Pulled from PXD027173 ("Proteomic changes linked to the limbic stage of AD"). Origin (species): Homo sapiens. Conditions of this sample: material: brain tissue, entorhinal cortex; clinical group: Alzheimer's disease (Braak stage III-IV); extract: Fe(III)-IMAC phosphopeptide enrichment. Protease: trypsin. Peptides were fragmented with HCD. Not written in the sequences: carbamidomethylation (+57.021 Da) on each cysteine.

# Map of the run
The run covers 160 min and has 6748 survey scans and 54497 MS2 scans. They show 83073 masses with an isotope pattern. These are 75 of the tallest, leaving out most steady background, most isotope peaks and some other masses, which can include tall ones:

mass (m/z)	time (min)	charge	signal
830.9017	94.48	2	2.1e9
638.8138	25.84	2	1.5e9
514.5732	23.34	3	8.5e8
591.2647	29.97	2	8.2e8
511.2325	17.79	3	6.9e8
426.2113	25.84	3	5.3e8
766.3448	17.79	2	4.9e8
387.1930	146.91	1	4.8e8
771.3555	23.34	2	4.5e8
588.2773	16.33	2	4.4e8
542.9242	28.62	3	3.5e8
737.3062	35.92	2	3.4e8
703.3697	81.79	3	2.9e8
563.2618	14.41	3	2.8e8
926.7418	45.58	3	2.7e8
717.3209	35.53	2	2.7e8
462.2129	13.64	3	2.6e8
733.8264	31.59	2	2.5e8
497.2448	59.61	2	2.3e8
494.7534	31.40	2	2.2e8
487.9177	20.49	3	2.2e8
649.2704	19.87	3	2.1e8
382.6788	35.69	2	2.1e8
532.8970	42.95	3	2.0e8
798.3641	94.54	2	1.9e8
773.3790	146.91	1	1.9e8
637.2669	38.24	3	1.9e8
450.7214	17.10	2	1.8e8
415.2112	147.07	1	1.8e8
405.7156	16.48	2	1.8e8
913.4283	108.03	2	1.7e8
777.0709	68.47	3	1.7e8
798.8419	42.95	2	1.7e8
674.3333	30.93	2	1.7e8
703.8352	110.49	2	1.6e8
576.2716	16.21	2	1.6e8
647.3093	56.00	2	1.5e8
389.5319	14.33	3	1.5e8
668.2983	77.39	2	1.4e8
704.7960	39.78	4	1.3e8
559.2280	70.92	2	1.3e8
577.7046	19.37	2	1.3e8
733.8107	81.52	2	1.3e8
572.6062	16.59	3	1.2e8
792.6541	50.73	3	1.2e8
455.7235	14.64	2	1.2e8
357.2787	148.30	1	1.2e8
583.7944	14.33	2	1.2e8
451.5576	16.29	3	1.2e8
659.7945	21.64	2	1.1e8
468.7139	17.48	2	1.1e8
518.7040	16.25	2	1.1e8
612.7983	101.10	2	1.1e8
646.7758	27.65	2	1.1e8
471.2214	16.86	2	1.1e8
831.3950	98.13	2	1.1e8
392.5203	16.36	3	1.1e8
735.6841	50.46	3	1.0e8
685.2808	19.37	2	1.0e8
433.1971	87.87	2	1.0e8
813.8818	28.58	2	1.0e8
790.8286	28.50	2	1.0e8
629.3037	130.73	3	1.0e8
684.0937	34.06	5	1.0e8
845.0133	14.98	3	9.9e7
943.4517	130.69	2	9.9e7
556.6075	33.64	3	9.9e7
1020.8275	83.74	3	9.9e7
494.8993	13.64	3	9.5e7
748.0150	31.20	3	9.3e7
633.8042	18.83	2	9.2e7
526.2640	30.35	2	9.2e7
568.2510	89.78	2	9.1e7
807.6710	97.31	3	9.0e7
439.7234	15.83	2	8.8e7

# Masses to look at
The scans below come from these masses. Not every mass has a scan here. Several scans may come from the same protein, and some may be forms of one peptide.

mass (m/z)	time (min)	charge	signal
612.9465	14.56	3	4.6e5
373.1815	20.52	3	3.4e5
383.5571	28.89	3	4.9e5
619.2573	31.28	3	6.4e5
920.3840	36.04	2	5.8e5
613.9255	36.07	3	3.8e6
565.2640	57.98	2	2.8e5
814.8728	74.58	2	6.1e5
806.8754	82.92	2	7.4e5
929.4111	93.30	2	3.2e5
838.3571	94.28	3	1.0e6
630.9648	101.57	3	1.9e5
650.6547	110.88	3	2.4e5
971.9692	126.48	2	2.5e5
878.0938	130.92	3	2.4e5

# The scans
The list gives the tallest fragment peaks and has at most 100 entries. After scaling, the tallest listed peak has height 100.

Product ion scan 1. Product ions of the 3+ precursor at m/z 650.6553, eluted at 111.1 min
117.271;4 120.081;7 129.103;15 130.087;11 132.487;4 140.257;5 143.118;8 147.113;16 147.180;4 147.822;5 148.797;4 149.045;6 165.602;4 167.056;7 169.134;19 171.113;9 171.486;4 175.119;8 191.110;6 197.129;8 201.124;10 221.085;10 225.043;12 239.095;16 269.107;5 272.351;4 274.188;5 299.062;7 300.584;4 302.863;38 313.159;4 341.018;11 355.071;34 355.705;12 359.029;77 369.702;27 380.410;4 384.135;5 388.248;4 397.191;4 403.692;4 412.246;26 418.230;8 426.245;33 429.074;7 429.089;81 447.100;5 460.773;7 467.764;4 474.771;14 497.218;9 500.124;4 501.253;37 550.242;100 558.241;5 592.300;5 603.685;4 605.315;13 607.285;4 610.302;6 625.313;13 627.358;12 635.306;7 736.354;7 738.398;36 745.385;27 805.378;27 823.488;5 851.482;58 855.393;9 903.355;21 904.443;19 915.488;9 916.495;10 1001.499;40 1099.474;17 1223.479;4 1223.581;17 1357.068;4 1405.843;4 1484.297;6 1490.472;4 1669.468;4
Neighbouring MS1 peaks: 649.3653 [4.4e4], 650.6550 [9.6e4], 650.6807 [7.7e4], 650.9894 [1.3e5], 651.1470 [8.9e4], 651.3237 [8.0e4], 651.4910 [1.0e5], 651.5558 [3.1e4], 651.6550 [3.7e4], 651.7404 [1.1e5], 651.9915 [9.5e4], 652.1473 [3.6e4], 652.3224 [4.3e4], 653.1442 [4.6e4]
Putative IDs:
1. LKDHMLIPVS(ph)MSELEK [very high, 99%]
Protein: N(G),N(G)-dimethylarginine dimethylaminohydrolase 1 (DDAH1, O94760)
Labelled peaks: 147.11 y1+ | 605.32 y5+ | 736.35 y6+ | 903.36 y7+ | 1099.47 y9+ | 550.24 y9++ | 625.31 b5+ | 313.16 b5++ | 738.40 b6+ | 369.70 b6++ | 851.48 b7+ | 426.25 b7++ | 474.77 b8++ | 129.10 y1-H2O+ | 130.09 y1-NH3+ | 501.25 y4-NH3+ | 805.38 y7-H3PO4+ | 904.44 y8-H3PO4+ | 1001.50 y9-H3PO4+ | 823.49 a7+ | 169.13 int. PV-CO | 197.13 int. PV | 269.11 int. HM | 384.14 int. DHM | 497.22 int. DHML

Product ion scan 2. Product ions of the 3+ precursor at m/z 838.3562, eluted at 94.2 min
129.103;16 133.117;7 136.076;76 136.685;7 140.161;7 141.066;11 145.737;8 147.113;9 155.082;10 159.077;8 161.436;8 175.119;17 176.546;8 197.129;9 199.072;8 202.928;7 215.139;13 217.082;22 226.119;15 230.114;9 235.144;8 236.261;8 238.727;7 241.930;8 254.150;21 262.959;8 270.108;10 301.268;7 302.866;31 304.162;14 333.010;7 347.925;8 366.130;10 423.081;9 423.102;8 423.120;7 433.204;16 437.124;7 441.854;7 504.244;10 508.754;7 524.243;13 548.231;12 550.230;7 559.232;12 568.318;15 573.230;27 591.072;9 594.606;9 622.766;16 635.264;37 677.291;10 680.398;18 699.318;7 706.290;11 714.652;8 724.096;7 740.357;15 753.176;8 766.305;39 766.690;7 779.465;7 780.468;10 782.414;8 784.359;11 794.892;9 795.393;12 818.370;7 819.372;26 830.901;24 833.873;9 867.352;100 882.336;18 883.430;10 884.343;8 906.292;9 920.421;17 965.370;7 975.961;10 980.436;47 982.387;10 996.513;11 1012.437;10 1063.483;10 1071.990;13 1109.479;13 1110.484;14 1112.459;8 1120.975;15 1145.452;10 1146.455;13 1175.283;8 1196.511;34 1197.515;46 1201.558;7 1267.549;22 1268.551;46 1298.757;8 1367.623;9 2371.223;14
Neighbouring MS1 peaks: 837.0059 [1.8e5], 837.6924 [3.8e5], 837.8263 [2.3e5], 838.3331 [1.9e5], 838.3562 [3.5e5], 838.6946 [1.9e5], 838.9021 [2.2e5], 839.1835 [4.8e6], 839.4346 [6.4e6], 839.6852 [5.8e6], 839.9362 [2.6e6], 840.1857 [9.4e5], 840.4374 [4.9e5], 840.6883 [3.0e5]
Putative IDs:
1. QTS(ph)KGEDVGYVASEITMSDEER as its M+2 isotope [moderate, 80%]
2. QT(ph)SKGEDVGYVASEITMSDEER as its M+2 isotope [very low, 5%]
Protein: SAM and SH3 domain-containing protein 1 (SASH1, O94885)
Labelled peaks for the leading candidate: 175.12 y1+ | 304.16 y2+ | 433.20 y3+ | 548.23 y4+ | 635.26 y5+ | 766.31 y6+ | 867.35 y7+ | 980.44 y8+ | 1109.48 y9+ | 1196.51 y10+ | 1267.55 y11+ | 230.11 b2+ | 982.39 b9+ | 1145.45 b10+ | 573.23 b10++ | 622.77 b11++ | 965.37 b9-NH3+ | 524.24 b10-H3PO4++ | 136.08 imm. Y | 1110.48 y9+ isotope | 1146.46 b10+ isotope | 1197.52 y10+ isotope | 1268.55 y11+ isotope

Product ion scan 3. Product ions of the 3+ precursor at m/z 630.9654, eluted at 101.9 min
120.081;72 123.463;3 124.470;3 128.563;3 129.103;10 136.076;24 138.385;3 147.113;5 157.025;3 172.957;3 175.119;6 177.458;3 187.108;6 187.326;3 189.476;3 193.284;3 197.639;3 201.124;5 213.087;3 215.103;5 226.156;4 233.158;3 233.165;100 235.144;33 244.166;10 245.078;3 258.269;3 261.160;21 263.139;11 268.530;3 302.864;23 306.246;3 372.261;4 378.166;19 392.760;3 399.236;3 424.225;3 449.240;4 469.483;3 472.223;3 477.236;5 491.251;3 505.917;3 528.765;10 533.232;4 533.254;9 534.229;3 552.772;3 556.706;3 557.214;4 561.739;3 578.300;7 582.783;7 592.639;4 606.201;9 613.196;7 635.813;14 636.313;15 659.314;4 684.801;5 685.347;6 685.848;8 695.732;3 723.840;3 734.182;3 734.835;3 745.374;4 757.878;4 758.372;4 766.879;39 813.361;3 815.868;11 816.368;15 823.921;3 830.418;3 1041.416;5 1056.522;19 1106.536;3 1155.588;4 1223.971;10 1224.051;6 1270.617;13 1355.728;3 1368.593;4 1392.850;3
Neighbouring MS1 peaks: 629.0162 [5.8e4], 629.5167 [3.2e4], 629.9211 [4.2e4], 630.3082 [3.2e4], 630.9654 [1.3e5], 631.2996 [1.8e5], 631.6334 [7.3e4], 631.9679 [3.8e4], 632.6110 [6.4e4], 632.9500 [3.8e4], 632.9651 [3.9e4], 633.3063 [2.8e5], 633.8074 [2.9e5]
Putative IDs:
1. FIYVDVLS(ph)EDEEKPK [very high, 99%]
Protein: SAM and SH3 domain-containing protein 1 (SASH1, O94885)
Labelled peaks: 147.11 y1+ | 244.17 y2+ | 372.26 y3+ | 745.37 y6+ | 1041.42 y8+ | 1368.59 y11+ | 684.80 y11++ | 815.87 y13++ | 261.16 b2+ | 424.23 b3+ | 129.10 y1-H2O+ | 226.16 y2-H2O+ | 472.22 y8-H3PO4++ | 1056.52 y9-H3PO4+ | 528.77 y9-H3PO4++ | 1155.59 y10-H3PO4+ | 578.30 y10-H3PO4++ | 1270.62 y11-H3PO4+ | 635.81 y11-H3PO4++ | 685.35 y12-H3PO4++ | 766.88 y13-H3PO4++ | 233.17 a2+ | 187.11 int. VD-CO | 215.10 int. VD | 235.14 int. YV-CO | 245.08 int. ED | 263.14 int. YV | 378.17 int. YVD | 477.24 int. YVDV | 491.25 int. IYVD | 120.08 imm. F | 136.08 imm. Y | 636.31 y11-H3PO4++ isotope | 685.85 y12-H3PO4++ isotope | 816.37 y13++ isotope

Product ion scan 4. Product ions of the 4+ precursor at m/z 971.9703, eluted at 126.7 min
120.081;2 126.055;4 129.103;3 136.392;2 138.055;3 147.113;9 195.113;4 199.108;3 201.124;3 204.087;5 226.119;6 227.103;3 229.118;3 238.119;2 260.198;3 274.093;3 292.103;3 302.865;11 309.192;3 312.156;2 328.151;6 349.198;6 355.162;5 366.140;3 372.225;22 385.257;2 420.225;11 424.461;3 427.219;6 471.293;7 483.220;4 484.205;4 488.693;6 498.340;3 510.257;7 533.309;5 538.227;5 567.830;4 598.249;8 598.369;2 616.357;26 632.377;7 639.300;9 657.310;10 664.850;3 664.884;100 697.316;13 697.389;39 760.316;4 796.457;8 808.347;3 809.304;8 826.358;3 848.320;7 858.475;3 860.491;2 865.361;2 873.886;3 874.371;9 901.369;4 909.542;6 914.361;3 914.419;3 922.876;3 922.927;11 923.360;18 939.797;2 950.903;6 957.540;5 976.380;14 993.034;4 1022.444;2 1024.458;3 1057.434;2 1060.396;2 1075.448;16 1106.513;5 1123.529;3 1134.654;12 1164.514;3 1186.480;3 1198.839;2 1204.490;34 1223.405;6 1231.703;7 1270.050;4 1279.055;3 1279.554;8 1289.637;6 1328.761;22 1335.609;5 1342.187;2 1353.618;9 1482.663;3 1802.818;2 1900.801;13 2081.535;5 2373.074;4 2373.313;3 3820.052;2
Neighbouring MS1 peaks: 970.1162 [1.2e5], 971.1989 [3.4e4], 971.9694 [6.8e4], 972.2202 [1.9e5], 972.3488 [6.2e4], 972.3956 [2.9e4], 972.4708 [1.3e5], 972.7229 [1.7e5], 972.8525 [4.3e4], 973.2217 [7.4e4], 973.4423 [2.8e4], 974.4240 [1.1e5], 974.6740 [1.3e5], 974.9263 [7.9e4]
Putative IDs:
1. S(ph)HSLDDLQVEPGAEQDVPTEVTEPPPQIVPEVPQK [low, 50%]
2. SHS(ph)LDDLQVEPGAEQDVPTEVTEPPPQIVPEVPQK [low, 40%]
Protein: SAM and SH3 domain-containing protein 1 (SASH1, O94885)
Labelled peaks for the leading candidate: 147.11 y1+ | 372.23 y3+ | 471.29 y4+ | 697.39 y6+ | 349.20 y6++ | 796.46 y7+ | 909.54 y8+ | 1134.65 y10+ | 567.83 y10++ | 1231.70 y11+ | 616.36 y11++ | 1328.76 y12+ | 664.88 y12++ | 993.03 y18++ | 848.32 b7+ | 976.38 b8+ | 488.69 b8++ | 1075.45 b9+ | 538.23 b9++ | 1204.49 b10+ | 901.37 b16++ | 1900.80 b17+ | 950.90 b17++ | 1279.06 b23++ | 129.10 y1-H2O+ | 1057.43 b9-H2O+ | 1106.51 b10-H3PO4+ | 1186.48 b10-H2O+ | 1802.82 b17-H3PO4+ | 1270.05 b23-H2O++ | 195.11 int. PP | 199.11 int. PT | 201.12 int. SL | 226.12 int. PQ | 227.10 int. EP | 229.12 int. LD | 312.16 int. DVP | 328.15 int. PTE | 355.16 int. EPGA | 420.23 int. PPPQ | 427.22 int. VPTE | 483.22 int. PGAEQ | 533.31 int. PPPQI | 598.25 int. PGAEQD | 632.38 int. PPPQIV | 657.31 int. PTEVTE | 1279.55 b23++ isotope

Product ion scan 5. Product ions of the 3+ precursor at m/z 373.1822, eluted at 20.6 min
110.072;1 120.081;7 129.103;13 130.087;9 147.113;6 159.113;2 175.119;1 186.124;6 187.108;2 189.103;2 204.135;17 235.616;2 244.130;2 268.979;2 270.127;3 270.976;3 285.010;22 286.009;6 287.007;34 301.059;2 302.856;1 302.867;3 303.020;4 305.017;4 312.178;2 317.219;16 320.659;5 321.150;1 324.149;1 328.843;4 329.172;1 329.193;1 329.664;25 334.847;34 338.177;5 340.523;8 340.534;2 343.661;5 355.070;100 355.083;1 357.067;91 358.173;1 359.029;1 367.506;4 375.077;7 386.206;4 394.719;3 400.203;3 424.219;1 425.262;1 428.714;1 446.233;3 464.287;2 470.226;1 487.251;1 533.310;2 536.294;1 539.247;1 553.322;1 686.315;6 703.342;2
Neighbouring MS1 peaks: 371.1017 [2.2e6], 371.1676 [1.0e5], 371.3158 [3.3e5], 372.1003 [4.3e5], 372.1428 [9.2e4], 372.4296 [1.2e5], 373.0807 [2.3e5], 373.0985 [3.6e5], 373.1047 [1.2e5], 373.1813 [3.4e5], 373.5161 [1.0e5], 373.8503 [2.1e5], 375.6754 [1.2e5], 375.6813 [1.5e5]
Putative IDs:
1. KKDDS(ph)FLGK [very high, 99%]
Protein: Alpha-parvin (PARVA, Q9NVD7)
Labelled peaks: 147.11 y1+ | 204.14 y2+ | 317.22 y3+ | 159.11 y3++ | 464.29 y4+ | 129.10 b2++ | 487.25 b4+ | 244.13 b4++ | 130.09 y1-NH3+ | 186.12 y2-H2O+ | 187.11 y2-NH3+ | 533.31 y5-H3PO4+ | 446.23 y8-H3PO4++ | 470.23 b4-NH3+ | 235.62 b4-NH3++ | 703.34 b6-H3PO4+ | 340.52 p-H3PO4+++ | 367.51 p-NH3+++ | 120.08 imm. F

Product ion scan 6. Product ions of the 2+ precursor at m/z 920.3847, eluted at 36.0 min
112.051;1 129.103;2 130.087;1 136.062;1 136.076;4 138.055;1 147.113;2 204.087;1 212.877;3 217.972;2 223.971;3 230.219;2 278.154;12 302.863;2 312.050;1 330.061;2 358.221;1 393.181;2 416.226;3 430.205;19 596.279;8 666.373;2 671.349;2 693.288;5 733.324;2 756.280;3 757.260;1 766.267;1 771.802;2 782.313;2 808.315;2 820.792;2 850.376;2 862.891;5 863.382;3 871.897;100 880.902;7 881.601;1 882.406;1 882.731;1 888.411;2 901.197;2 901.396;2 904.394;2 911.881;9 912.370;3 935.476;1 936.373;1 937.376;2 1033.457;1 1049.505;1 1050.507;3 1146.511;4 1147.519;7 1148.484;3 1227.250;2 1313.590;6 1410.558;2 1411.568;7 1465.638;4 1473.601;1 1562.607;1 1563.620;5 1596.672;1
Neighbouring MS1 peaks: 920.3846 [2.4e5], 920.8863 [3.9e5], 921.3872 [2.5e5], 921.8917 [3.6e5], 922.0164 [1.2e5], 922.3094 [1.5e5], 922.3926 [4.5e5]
Putative IDs:
1. ASRDPS(ph)PIQDGNEDMK [very high, 99%]
Protein: Calcium/calmodulin-dependent protein kinase type IV (CAMK4, Q16566)
Labelled peaks: 147.11 y1+ | 278.15 y2+ | 393.18 y3+ | 693.29 y6+ | 808.32 y7+ | 936.37 y8+ | 1146.51 y10+ | 1410.56 y12+ | 430.21 b4+ | 904.39 b8+ | 1562.61 b14+ | 129.10 y1-H2O+ | 130.09 y1-NH3+ | 596.28 b6-H3PO4+ | 1049.51 b10-H3PO4+

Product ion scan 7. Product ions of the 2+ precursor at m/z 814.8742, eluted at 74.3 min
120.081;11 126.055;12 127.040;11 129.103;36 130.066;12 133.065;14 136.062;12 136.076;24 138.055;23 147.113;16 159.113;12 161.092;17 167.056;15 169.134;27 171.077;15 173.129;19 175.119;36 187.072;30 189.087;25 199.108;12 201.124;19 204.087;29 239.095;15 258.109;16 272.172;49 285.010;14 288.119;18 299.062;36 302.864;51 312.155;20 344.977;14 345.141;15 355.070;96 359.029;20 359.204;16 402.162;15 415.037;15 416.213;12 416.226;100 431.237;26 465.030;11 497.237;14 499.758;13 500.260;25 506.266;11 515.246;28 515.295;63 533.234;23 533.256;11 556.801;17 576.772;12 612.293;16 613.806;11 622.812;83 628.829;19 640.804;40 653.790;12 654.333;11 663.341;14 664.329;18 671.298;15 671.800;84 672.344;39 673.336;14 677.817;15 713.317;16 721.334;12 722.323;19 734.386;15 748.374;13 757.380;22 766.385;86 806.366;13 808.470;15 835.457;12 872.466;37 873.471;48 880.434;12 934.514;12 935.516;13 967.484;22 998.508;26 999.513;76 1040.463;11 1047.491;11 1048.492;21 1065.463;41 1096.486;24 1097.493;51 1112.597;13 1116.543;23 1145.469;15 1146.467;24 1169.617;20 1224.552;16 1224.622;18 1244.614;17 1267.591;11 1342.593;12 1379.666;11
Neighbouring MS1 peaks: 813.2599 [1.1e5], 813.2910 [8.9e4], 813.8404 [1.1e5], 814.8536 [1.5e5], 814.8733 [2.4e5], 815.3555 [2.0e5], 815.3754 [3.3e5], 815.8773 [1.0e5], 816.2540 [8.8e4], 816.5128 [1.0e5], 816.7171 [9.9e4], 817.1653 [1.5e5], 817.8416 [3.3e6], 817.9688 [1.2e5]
Putative IDs:
1. TSSSGLGS(ph)PM(ox)IVGSPR [very high, 99%]
Protein: Myeloid-associated differentiation marker (MYADM, Q96S97)
Labelled peaks: 175.12 y1+ | 272.17 y2+ | 359.20 y3+ | 416.23 y4+ | 515.30 y5+ | 872.47 y8+ | 1096.49 y10+ | 189.09 b2+ | 533.26 b6+ | 808.47 y8-CH4SO+ | 998.51 y10-H3PO4+ | 499.76 y10-H3PO4++ | 171.08 b2-H2O+ | 258.11 b3-H2O+ | 345.14 b4-H2O+ | 402.16 b5-H2O+ | 515.25 b6-H2O+ | 161.09 a2+ | 806.37 p-NH3++

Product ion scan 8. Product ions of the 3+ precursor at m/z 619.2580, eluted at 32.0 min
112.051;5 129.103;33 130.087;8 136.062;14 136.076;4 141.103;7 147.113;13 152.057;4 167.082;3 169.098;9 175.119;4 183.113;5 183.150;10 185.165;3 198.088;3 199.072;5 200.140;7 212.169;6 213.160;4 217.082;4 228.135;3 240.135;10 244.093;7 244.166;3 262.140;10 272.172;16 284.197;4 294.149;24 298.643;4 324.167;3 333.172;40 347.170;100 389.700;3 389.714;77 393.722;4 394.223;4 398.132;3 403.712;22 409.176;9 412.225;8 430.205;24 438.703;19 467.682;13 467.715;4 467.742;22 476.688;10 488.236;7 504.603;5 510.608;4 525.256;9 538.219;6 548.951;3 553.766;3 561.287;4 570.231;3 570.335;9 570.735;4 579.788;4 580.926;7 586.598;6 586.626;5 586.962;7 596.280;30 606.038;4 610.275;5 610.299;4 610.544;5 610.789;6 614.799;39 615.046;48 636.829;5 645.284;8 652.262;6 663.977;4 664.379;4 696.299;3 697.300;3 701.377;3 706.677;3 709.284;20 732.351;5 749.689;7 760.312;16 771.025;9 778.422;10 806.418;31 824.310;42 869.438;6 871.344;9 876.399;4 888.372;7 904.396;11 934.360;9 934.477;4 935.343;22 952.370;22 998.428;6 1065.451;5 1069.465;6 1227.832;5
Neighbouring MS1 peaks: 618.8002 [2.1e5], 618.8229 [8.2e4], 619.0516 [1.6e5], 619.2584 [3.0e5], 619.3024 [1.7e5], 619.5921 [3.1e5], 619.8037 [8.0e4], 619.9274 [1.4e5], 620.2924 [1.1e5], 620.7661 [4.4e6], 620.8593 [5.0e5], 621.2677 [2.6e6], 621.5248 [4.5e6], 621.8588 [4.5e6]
Compared with scan 6, the neutral mass is about 16.00 Da heavier. Recurring here: that scan's b4+, b8+ and y1+. Moved by the same mass: scan 6's y2+ to 294.15, y3+ to 409.18, y6+ to 709.28, y7+ to 824.31, y8+ to 952.37.
Putative IDs:
1. ASRDPS(ph)PIQDGNEDM(ox)K [very high, 99%]
Protein: Calcium/calmodulin-dependent protein kinase type IV (CAMK4, Q16566)
Labelled peaks: 147.11 y1+ | 294.15 y2+ | 409.18 y3+ | 538.22 y4+ | 652.26 y5+ | 709.28 y6+ | 824.31 y7+ | 952.37 y8+ | 476.69 y8++ | 1065.45 y9+ | 430.21 b4+ | 904.40 b8+ | 129.10 y1-H2O+ | 130.09 y1-NH3+ | 645.28 y6-CH4SO+ | 760.31 y7-CH4SO+ | 888.37 y8-CH4SO+ | 934.36 y8-H2O+ | 935.34 y8-NH3+ | 467.68 y8-H2O++ | 596.28 b6-H3PO4+ | 298.64 b6-H3PO4++ | 347.17 b7-H3PO4++ | 806.42 b8-H3PO4+ | 403.71 b8-H3PO4++ | 934.48 b9-H3PO4+ | 467.74 b9-H3PO4++ | 525.26 b10-H3PO4++ | 553.77 b11-H3PO4++ | 610.79 b12-H3PO4++ | 876.40 a8+ | 586.60 p-H3PO4+++ | 244.09 int. QD

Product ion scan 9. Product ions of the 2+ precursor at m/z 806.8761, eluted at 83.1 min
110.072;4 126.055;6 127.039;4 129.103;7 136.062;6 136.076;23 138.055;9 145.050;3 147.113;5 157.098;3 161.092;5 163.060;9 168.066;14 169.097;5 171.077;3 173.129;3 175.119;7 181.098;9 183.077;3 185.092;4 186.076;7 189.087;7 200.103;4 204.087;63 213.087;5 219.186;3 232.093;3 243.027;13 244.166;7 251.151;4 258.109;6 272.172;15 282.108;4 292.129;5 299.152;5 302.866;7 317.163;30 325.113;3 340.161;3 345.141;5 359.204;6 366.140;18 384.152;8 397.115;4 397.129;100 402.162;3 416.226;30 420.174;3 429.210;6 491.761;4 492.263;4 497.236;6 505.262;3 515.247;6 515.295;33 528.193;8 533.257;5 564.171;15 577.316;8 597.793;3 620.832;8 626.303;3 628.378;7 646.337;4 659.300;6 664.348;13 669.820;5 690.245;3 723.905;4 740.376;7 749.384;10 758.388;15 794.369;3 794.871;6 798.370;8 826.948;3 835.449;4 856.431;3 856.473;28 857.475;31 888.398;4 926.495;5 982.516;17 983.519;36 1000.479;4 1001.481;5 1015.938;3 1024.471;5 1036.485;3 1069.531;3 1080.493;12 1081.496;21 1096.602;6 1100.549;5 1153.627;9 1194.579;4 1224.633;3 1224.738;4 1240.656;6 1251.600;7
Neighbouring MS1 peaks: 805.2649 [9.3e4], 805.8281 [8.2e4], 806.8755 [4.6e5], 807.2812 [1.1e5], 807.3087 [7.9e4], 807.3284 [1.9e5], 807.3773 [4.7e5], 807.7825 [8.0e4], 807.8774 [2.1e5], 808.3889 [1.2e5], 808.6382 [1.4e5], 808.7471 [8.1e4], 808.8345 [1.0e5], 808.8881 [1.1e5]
Compared with scan 7, the neutral mass is about 16.00 Da lighter. The peaks in common include scan 7's b2+, b6+, y1+, y2+, y3+, y4+ and y5+. Shifted by that mass: that scan's y8+ to 856.47, y10+ to 1080.49.
Putative IDs:
1. TSSSGLGS(ph)PMIVGSPR [very high, 99%]
Protein: Myeloid-associated differentiation marker (MYADM, Q96S97)
Labelled peaks: 175.12 y1+ | 272.17 y2+ | 359.20 y3+ | 416.23 y4+ | 515.30 y5+ | 628.38 y6+ | 856.47 y8+ | 1080.49 y10+ | 189.09 b2+ | 420.17 b5+ | 533.26 b6+ | 982.52 y10-H3PO4+ | 491.76 y10-H3PO4++ | 171.08 b2-H2O+ | 258.11 b3-H2O+ | 345.14 b4-H2O+ | 402.16 b5-H2O+ | 515.25 b6-H2O+ | 659.30 b8-H3PO4+ | 1000.48 b11-H3PO4+ | 161.09 a2+ | 505.26 a6+ | 232.09 int. SSG | 492.26 y10-H3PO4++ isotope

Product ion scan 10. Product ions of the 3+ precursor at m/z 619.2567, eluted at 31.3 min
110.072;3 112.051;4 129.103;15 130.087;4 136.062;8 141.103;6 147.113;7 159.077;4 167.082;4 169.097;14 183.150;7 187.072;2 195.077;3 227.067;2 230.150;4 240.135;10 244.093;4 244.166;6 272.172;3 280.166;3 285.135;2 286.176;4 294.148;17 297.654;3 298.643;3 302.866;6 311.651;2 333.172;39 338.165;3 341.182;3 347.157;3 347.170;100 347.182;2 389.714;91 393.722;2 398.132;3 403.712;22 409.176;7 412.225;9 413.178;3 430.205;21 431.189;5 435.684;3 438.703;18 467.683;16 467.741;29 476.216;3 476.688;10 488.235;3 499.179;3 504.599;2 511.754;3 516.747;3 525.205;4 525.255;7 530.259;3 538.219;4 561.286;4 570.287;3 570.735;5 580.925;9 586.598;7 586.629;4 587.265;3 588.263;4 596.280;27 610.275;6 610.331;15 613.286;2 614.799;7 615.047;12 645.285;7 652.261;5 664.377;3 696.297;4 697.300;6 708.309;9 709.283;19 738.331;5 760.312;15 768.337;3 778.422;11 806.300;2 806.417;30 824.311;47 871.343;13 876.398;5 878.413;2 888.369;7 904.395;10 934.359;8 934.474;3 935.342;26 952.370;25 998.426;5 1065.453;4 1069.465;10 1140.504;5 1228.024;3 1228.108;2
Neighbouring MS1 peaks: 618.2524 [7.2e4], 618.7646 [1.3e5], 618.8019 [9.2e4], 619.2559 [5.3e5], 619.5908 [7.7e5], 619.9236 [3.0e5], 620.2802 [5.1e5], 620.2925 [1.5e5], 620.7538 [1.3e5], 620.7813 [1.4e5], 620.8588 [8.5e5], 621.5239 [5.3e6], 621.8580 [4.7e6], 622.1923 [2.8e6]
Same precursor as scan 8. The peaks in common include that scan's y3+, y4+, y5+, y6+, y7+, y8+, y8++ and y9+.
Putative IDs:
1. ASRDPS(ph)PIQDGNEDM(ox)K [very high, 99%]
Protein: Calcium/calmodulin-dependent protein kinase type IV (CAMK4, Q16566)
Labelled peaks: 147.11 y1+ | 294.15 y2+ | 409.18 y3+ | 538.22 y4+ | 652.26 y5+ | 709.28 y6+ | 824.31 y7+ | 952.37 y8+ | 476.69 y8++ | 1065.45 y9+ | 159.08 b2+ | 430.21 b4+ | 904.40 b8+ | 129.10 y1-H2O+ | 130.09 y1-NH3+ | 230.15 y2-CH4SO+ | 588.26 y5-CH4SO+ | 645.29 y6-CH4SO+ | 760.31 y7-CH4SO+ | 806.30 y7-H2O+ | 888.37 y8-CH4SO+ | 934.36 y8-H2O+ | 935.34 y8-NH3+ | 467.68 y8-H2O++ | 413.18 b4-NH3+ | 596.28 b6-H3PO4+ | 298.64 b6-H3PO4++ | 347.17 b7-H3PO4++ | 806.42 b8-H3PO4+ | 403.71 b8-H3PO4++ | 934.47 b9-H3PO4+ | 467.74 b9-H3PO4++ | 525.26 b10-H3PO4++ | 876.40 a8+ | 586.60 p-H3PO4+++ | 244.09 int. QD

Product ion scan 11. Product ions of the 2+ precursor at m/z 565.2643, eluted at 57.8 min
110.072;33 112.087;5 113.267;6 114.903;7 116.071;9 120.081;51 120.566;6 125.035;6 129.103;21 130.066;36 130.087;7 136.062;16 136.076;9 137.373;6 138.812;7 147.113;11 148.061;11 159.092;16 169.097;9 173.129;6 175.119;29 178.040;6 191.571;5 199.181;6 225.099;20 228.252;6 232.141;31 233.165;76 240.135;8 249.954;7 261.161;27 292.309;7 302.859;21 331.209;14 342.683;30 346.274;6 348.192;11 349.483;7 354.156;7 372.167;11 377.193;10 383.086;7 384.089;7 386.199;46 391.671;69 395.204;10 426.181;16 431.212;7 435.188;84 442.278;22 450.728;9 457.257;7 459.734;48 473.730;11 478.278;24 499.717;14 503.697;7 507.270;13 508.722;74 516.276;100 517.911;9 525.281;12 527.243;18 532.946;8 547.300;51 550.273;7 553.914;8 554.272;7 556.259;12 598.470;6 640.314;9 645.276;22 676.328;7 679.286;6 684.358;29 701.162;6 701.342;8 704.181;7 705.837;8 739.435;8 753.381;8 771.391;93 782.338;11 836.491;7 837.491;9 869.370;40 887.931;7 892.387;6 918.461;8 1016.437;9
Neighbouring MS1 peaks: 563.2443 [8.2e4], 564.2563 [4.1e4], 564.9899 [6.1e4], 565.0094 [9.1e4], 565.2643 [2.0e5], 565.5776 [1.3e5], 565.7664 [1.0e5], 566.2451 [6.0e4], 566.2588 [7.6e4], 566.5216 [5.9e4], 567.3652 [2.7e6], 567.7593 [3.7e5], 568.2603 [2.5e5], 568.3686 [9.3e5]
Putative IDs:
1. IFSHS(ph)FVGR [very high, 99%]
Protein: Myotubularin-related protein 10 (MTMR10, Q9NXD2)
Labelled peaks: 175.12 y1+ | 232.14 y2+ | 331.21 y3+ | 478.28 y4+ | 645.28 y5+ | 782.34 y6+ | 391.67 y6++ | 869.37 y7+ | 435.19 y7++ | 1016.44 y8+ | 508.72 y8++ | 261.16 b2+ | 348.19 b3+ | 547.30 y5-H3PO4+ | 684.36 y6-H3PO4+ | 342.68 y6-H3PO4++ | 771.39 y7-H3PO4+ | 386.20 y7-H3PO4++ | 426.18 y7-H2O++ | 918.46 y8-H3PO4+ | 459.73 y8-H3PO4++ | 499.72 y8-H2O++ | 554.27 b5-H3PO4+ | 701.34 b6-H3PO4+ | 233.17 a2+ | 516.28 p-H3PO4++ | 556.26 p-H2O++ | 225.10 int. SH | 354.16 int. FSH-H2O | 372.17 int. FSH | 110.07 imm. H | 112.09 imm. R-NH3 | 120.08 imm. F

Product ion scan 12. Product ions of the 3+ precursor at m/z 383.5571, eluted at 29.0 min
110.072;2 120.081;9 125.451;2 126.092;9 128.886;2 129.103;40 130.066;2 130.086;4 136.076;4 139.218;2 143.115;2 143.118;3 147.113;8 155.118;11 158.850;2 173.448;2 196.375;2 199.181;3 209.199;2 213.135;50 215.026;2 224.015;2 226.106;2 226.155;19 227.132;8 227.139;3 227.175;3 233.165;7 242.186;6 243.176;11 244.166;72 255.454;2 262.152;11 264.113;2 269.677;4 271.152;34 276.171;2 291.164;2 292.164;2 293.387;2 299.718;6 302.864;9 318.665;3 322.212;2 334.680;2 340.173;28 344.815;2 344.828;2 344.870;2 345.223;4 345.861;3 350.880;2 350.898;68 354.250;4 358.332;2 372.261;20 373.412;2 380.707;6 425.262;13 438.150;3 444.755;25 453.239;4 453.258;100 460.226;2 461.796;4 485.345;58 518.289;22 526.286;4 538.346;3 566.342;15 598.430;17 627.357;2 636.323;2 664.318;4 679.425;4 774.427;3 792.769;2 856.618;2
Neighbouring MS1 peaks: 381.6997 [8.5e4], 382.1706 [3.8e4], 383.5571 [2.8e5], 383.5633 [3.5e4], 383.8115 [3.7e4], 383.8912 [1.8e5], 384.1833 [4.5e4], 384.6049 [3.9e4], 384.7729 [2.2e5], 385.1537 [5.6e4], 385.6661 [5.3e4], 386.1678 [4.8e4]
Putative IDs:
1. RNS(ph)LILKPK [very high, 99%]
Protein: Myotubularin-related protein 10 (MTMR10, Q9NXD2)
Labelled peaks: 147.11 y1+ | 244.17 y2+ | 372.26 y3+ | 485.35 y4+ | 243.18 y4++ | 598.43 y5+ | 299.72 y5++ | 271.15 b2+ | 438.15 b3+ | 664.32 b5+ | 453.26 b7++ | 129.10 y1-H2O+ | 130.09 y1-NH3+ | 226.16 y2-H2O+ | 227.14 y2-NH3+ | 354.25 y3-H2O+ | 340.17 b3-H3PO4+ | 227.13 b4-H3PO4++ | 566.34 b5-H3PO4+ | 679.43 b6-H3PO4+ | 636.32 a5+ | 350.90 p-H3PO4+++ | 199.18 int. LI-CO | 227.18 int. LI | 242.19 int. LK

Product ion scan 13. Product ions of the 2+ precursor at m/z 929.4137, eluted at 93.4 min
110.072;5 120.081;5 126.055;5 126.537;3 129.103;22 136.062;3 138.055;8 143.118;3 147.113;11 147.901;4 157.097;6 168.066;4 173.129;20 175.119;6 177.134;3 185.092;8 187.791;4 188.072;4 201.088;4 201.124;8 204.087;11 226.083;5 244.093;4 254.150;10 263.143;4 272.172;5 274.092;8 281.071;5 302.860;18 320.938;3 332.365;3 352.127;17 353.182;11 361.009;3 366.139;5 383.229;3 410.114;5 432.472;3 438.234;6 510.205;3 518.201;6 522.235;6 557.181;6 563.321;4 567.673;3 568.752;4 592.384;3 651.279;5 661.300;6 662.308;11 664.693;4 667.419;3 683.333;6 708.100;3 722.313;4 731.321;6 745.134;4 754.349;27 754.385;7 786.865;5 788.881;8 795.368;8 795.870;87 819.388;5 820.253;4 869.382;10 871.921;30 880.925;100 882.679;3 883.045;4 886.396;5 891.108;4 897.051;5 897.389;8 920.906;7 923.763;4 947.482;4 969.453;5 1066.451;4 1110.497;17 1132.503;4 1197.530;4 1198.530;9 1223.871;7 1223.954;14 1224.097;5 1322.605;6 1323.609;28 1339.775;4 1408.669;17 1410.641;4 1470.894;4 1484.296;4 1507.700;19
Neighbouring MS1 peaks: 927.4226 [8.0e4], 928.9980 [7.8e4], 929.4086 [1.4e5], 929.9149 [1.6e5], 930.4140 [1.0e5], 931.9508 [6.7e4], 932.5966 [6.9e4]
Putative IDs:
1. AVT(ph)PSPEQVFAECSQK [high, 85%]
2. something unlisted [very low, 15%]
Protein: Zinc finger ZZ-type and EF-hand domain-containing protein 1 (ZZEF1, O43149)
Labelled peaks: 147.11 y1+ | 522.24 y4+ | 651.28 y5+ | 722.31 y6+ | 869.38 y7+ | 1322.61 y11+ | 352.13 b3+ | 129.10 y1-H2O+ | 795.37 y14-H3PO4++ | 254.15 b3-H3PO4+ | 438.23 b5-H3PO4+ | 518.20 b5-H2O+ | 143.12 a2+ | 120.08 imm. F

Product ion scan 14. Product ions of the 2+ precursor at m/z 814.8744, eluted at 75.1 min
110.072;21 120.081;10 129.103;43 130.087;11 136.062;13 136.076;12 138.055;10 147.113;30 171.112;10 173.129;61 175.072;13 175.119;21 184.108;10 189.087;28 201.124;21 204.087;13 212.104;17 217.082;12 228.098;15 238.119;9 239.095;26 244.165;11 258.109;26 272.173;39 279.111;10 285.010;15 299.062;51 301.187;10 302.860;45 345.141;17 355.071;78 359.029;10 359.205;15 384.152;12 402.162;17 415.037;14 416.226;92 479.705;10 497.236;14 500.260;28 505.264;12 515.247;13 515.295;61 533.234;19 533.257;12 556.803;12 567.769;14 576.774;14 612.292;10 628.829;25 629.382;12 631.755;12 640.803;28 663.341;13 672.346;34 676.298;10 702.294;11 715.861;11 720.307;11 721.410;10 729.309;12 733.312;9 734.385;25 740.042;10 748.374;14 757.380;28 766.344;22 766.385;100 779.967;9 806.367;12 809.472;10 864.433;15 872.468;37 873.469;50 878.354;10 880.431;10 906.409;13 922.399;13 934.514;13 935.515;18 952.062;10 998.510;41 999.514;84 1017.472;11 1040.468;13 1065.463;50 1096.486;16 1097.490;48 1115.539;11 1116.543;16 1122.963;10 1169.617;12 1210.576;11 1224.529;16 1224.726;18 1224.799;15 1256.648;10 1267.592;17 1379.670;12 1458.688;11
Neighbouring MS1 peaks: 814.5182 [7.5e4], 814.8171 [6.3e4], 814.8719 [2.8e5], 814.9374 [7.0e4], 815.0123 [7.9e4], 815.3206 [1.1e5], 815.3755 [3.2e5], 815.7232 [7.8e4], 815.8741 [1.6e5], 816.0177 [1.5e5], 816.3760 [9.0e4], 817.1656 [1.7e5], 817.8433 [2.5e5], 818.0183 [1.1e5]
Same precursor as scan 7. The peaks in common include scan 7's b6+, y1+, y2+, y3+, y4+, y5+, y8+ and y10+.
Putative IDs:
1. TSSSGLGS(ph)PM(ox)IVGSPR [very high, 99%]
Protein: Myeloid-associated differentiation marker (MYADM, Q96S97)
Labelled peaks: 175.12 y1+ | 272.17 y2+ | 359.21 y3+ | 416.23 y4+ | 515.30 y5+ | 872.47 y8+ | 1096.49 y10+ | 189.09 b2+ | 533.26 b6+ | 998.51 y10-H3PO4+ | 258.11 b3-H2O+ | 345.14 b4-H2O+ | 402.16 b5-H2O+ | 515.25 b6-H2O+ | 1115.54 b12-H3PO4+ | 505.26 a6+ | 806.37 p-NH3++

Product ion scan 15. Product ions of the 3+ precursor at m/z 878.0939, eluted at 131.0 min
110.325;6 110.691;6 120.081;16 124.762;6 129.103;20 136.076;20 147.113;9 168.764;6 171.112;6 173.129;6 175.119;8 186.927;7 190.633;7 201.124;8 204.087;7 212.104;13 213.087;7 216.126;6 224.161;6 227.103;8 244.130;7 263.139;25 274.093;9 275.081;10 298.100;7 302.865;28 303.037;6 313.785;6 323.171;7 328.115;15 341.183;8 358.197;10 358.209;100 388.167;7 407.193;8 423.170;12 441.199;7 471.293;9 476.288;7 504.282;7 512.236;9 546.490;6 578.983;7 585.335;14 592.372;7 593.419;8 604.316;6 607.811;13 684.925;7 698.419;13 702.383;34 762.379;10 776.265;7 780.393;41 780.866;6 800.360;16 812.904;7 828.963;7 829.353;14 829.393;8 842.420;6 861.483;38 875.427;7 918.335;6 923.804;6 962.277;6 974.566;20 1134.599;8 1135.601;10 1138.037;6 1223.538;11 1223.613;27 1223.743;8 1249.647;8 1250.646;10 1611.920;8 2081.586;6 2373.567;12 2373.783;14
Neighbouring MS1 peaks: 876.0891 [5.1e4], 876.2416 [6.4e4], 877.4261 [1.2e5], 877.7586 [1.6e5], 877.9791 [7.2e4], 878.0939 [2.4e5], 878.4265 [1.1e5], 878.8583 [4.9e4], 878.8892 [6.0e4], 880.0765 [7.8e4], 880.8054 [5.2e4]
Putative IDs:
1. YDKLT(ph)VPDDIAANCIYLNIPNK as its M+2 isotope [high, 85%]
2. YDKLT(ph)VPDDIAAN(deam)CIYLNIPNK as its M+1 isotope [very low, 5%]
Protein: N(G),N(G)-dimethylarginine dimethylaminohydrolase 1 (DDAH1, O94760)
Labelled peaks for the leading candidate: 147.11 y1+ | 358.21 y3+ | 471.29 y4+ | 585.34 y5+ | 698.42 y6+ | 861.48 y7+ | 974.57 y8+ | 1134.60 y9+ | 407.19 b3+ | 800.36 b6+ | 129.10 y1-H2O+ | 244.13 y2-NH3+ | 341.18 y3-NH3+ | 702.38 b6-H3PO4+ | 328.12 int. PDD | 388.17 int. NCI | 441.20 int. PDDI | 504.28 int. IYLN | 512.24 int. PDDIA | 136.08 imm. Y | 1135.60 y9+ isotope

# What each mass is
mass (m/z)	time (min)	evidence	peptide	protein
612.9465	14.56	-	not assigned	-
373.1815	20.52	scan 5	KKDDS(ph)FLGK	PARVA
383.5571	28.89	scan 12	RNS(ph)LILKPK	MTMR10
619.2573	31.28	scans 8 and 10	ASRDPS(ph)PIQDGNEDM(ox)K	CAMK4
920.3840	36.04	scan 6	ASRDPS(ph)PIQDGNEDMK	CAMK4
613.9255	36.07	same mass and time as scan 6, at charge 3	ASRDPS(ph)PIQDGNEDMK	CAMK4
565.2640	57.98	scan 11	IFSHS(ph)FVGR	MTMR10
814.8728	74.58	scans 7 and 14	TSSSGLGS(ph)PM(ox)IVGSPR	MYADM
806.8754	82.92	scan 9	TSSSGLGS(ph)PMIVGSPR	MYADM
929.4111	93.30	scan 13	AVT(ph)PSPEQVFAECSQK	ZZEF1
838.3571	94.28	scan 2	QTS(ph)KGEDVGYVASEITMSDEER as its M+2 isotope (site uncertain)	SASH1
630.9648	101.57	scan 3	FIYVDVLS(ph)EDEEKPK	SASH1
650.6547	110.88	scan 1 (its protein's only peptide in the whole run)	LKDHMLIPVS(ph)MSELEK	DDAH1 (rests on one peptide)
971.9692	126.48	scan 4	S(ph)HSLDDLQVEPGAEQDVPTEVTEPPPQIVPEVPQK (site uncertain)	SASH1
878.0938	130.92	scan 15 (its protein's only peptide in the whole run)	YDKLT(ph)VPDDIAANCIYLNIPNK as its M+2 isotope	DDAH1 (rests on one peptide)

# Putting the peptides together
- Scans 1 and 15: 2 peptides of N(G),N(G)-dimethylarginine dimethylaminohydrolase 1 (DDAH1, O94760). These scans cover residues 209-230 and 252-267 of its 285 residues.
- Scans 2, 3 and 4: 3 peptides of SAM and SH3 domain-containing protein 1 (SASH1, O94885). These scans cover residues 168-189, 607-621 and 837-871 of its 1247 residues.
- Scans 11 and 12: 2 peptides of Myotubularin-related protein 10 (MTMR10, Q9NXD2). These scans cover residues 271-279 and 605-613 of its 777 residues.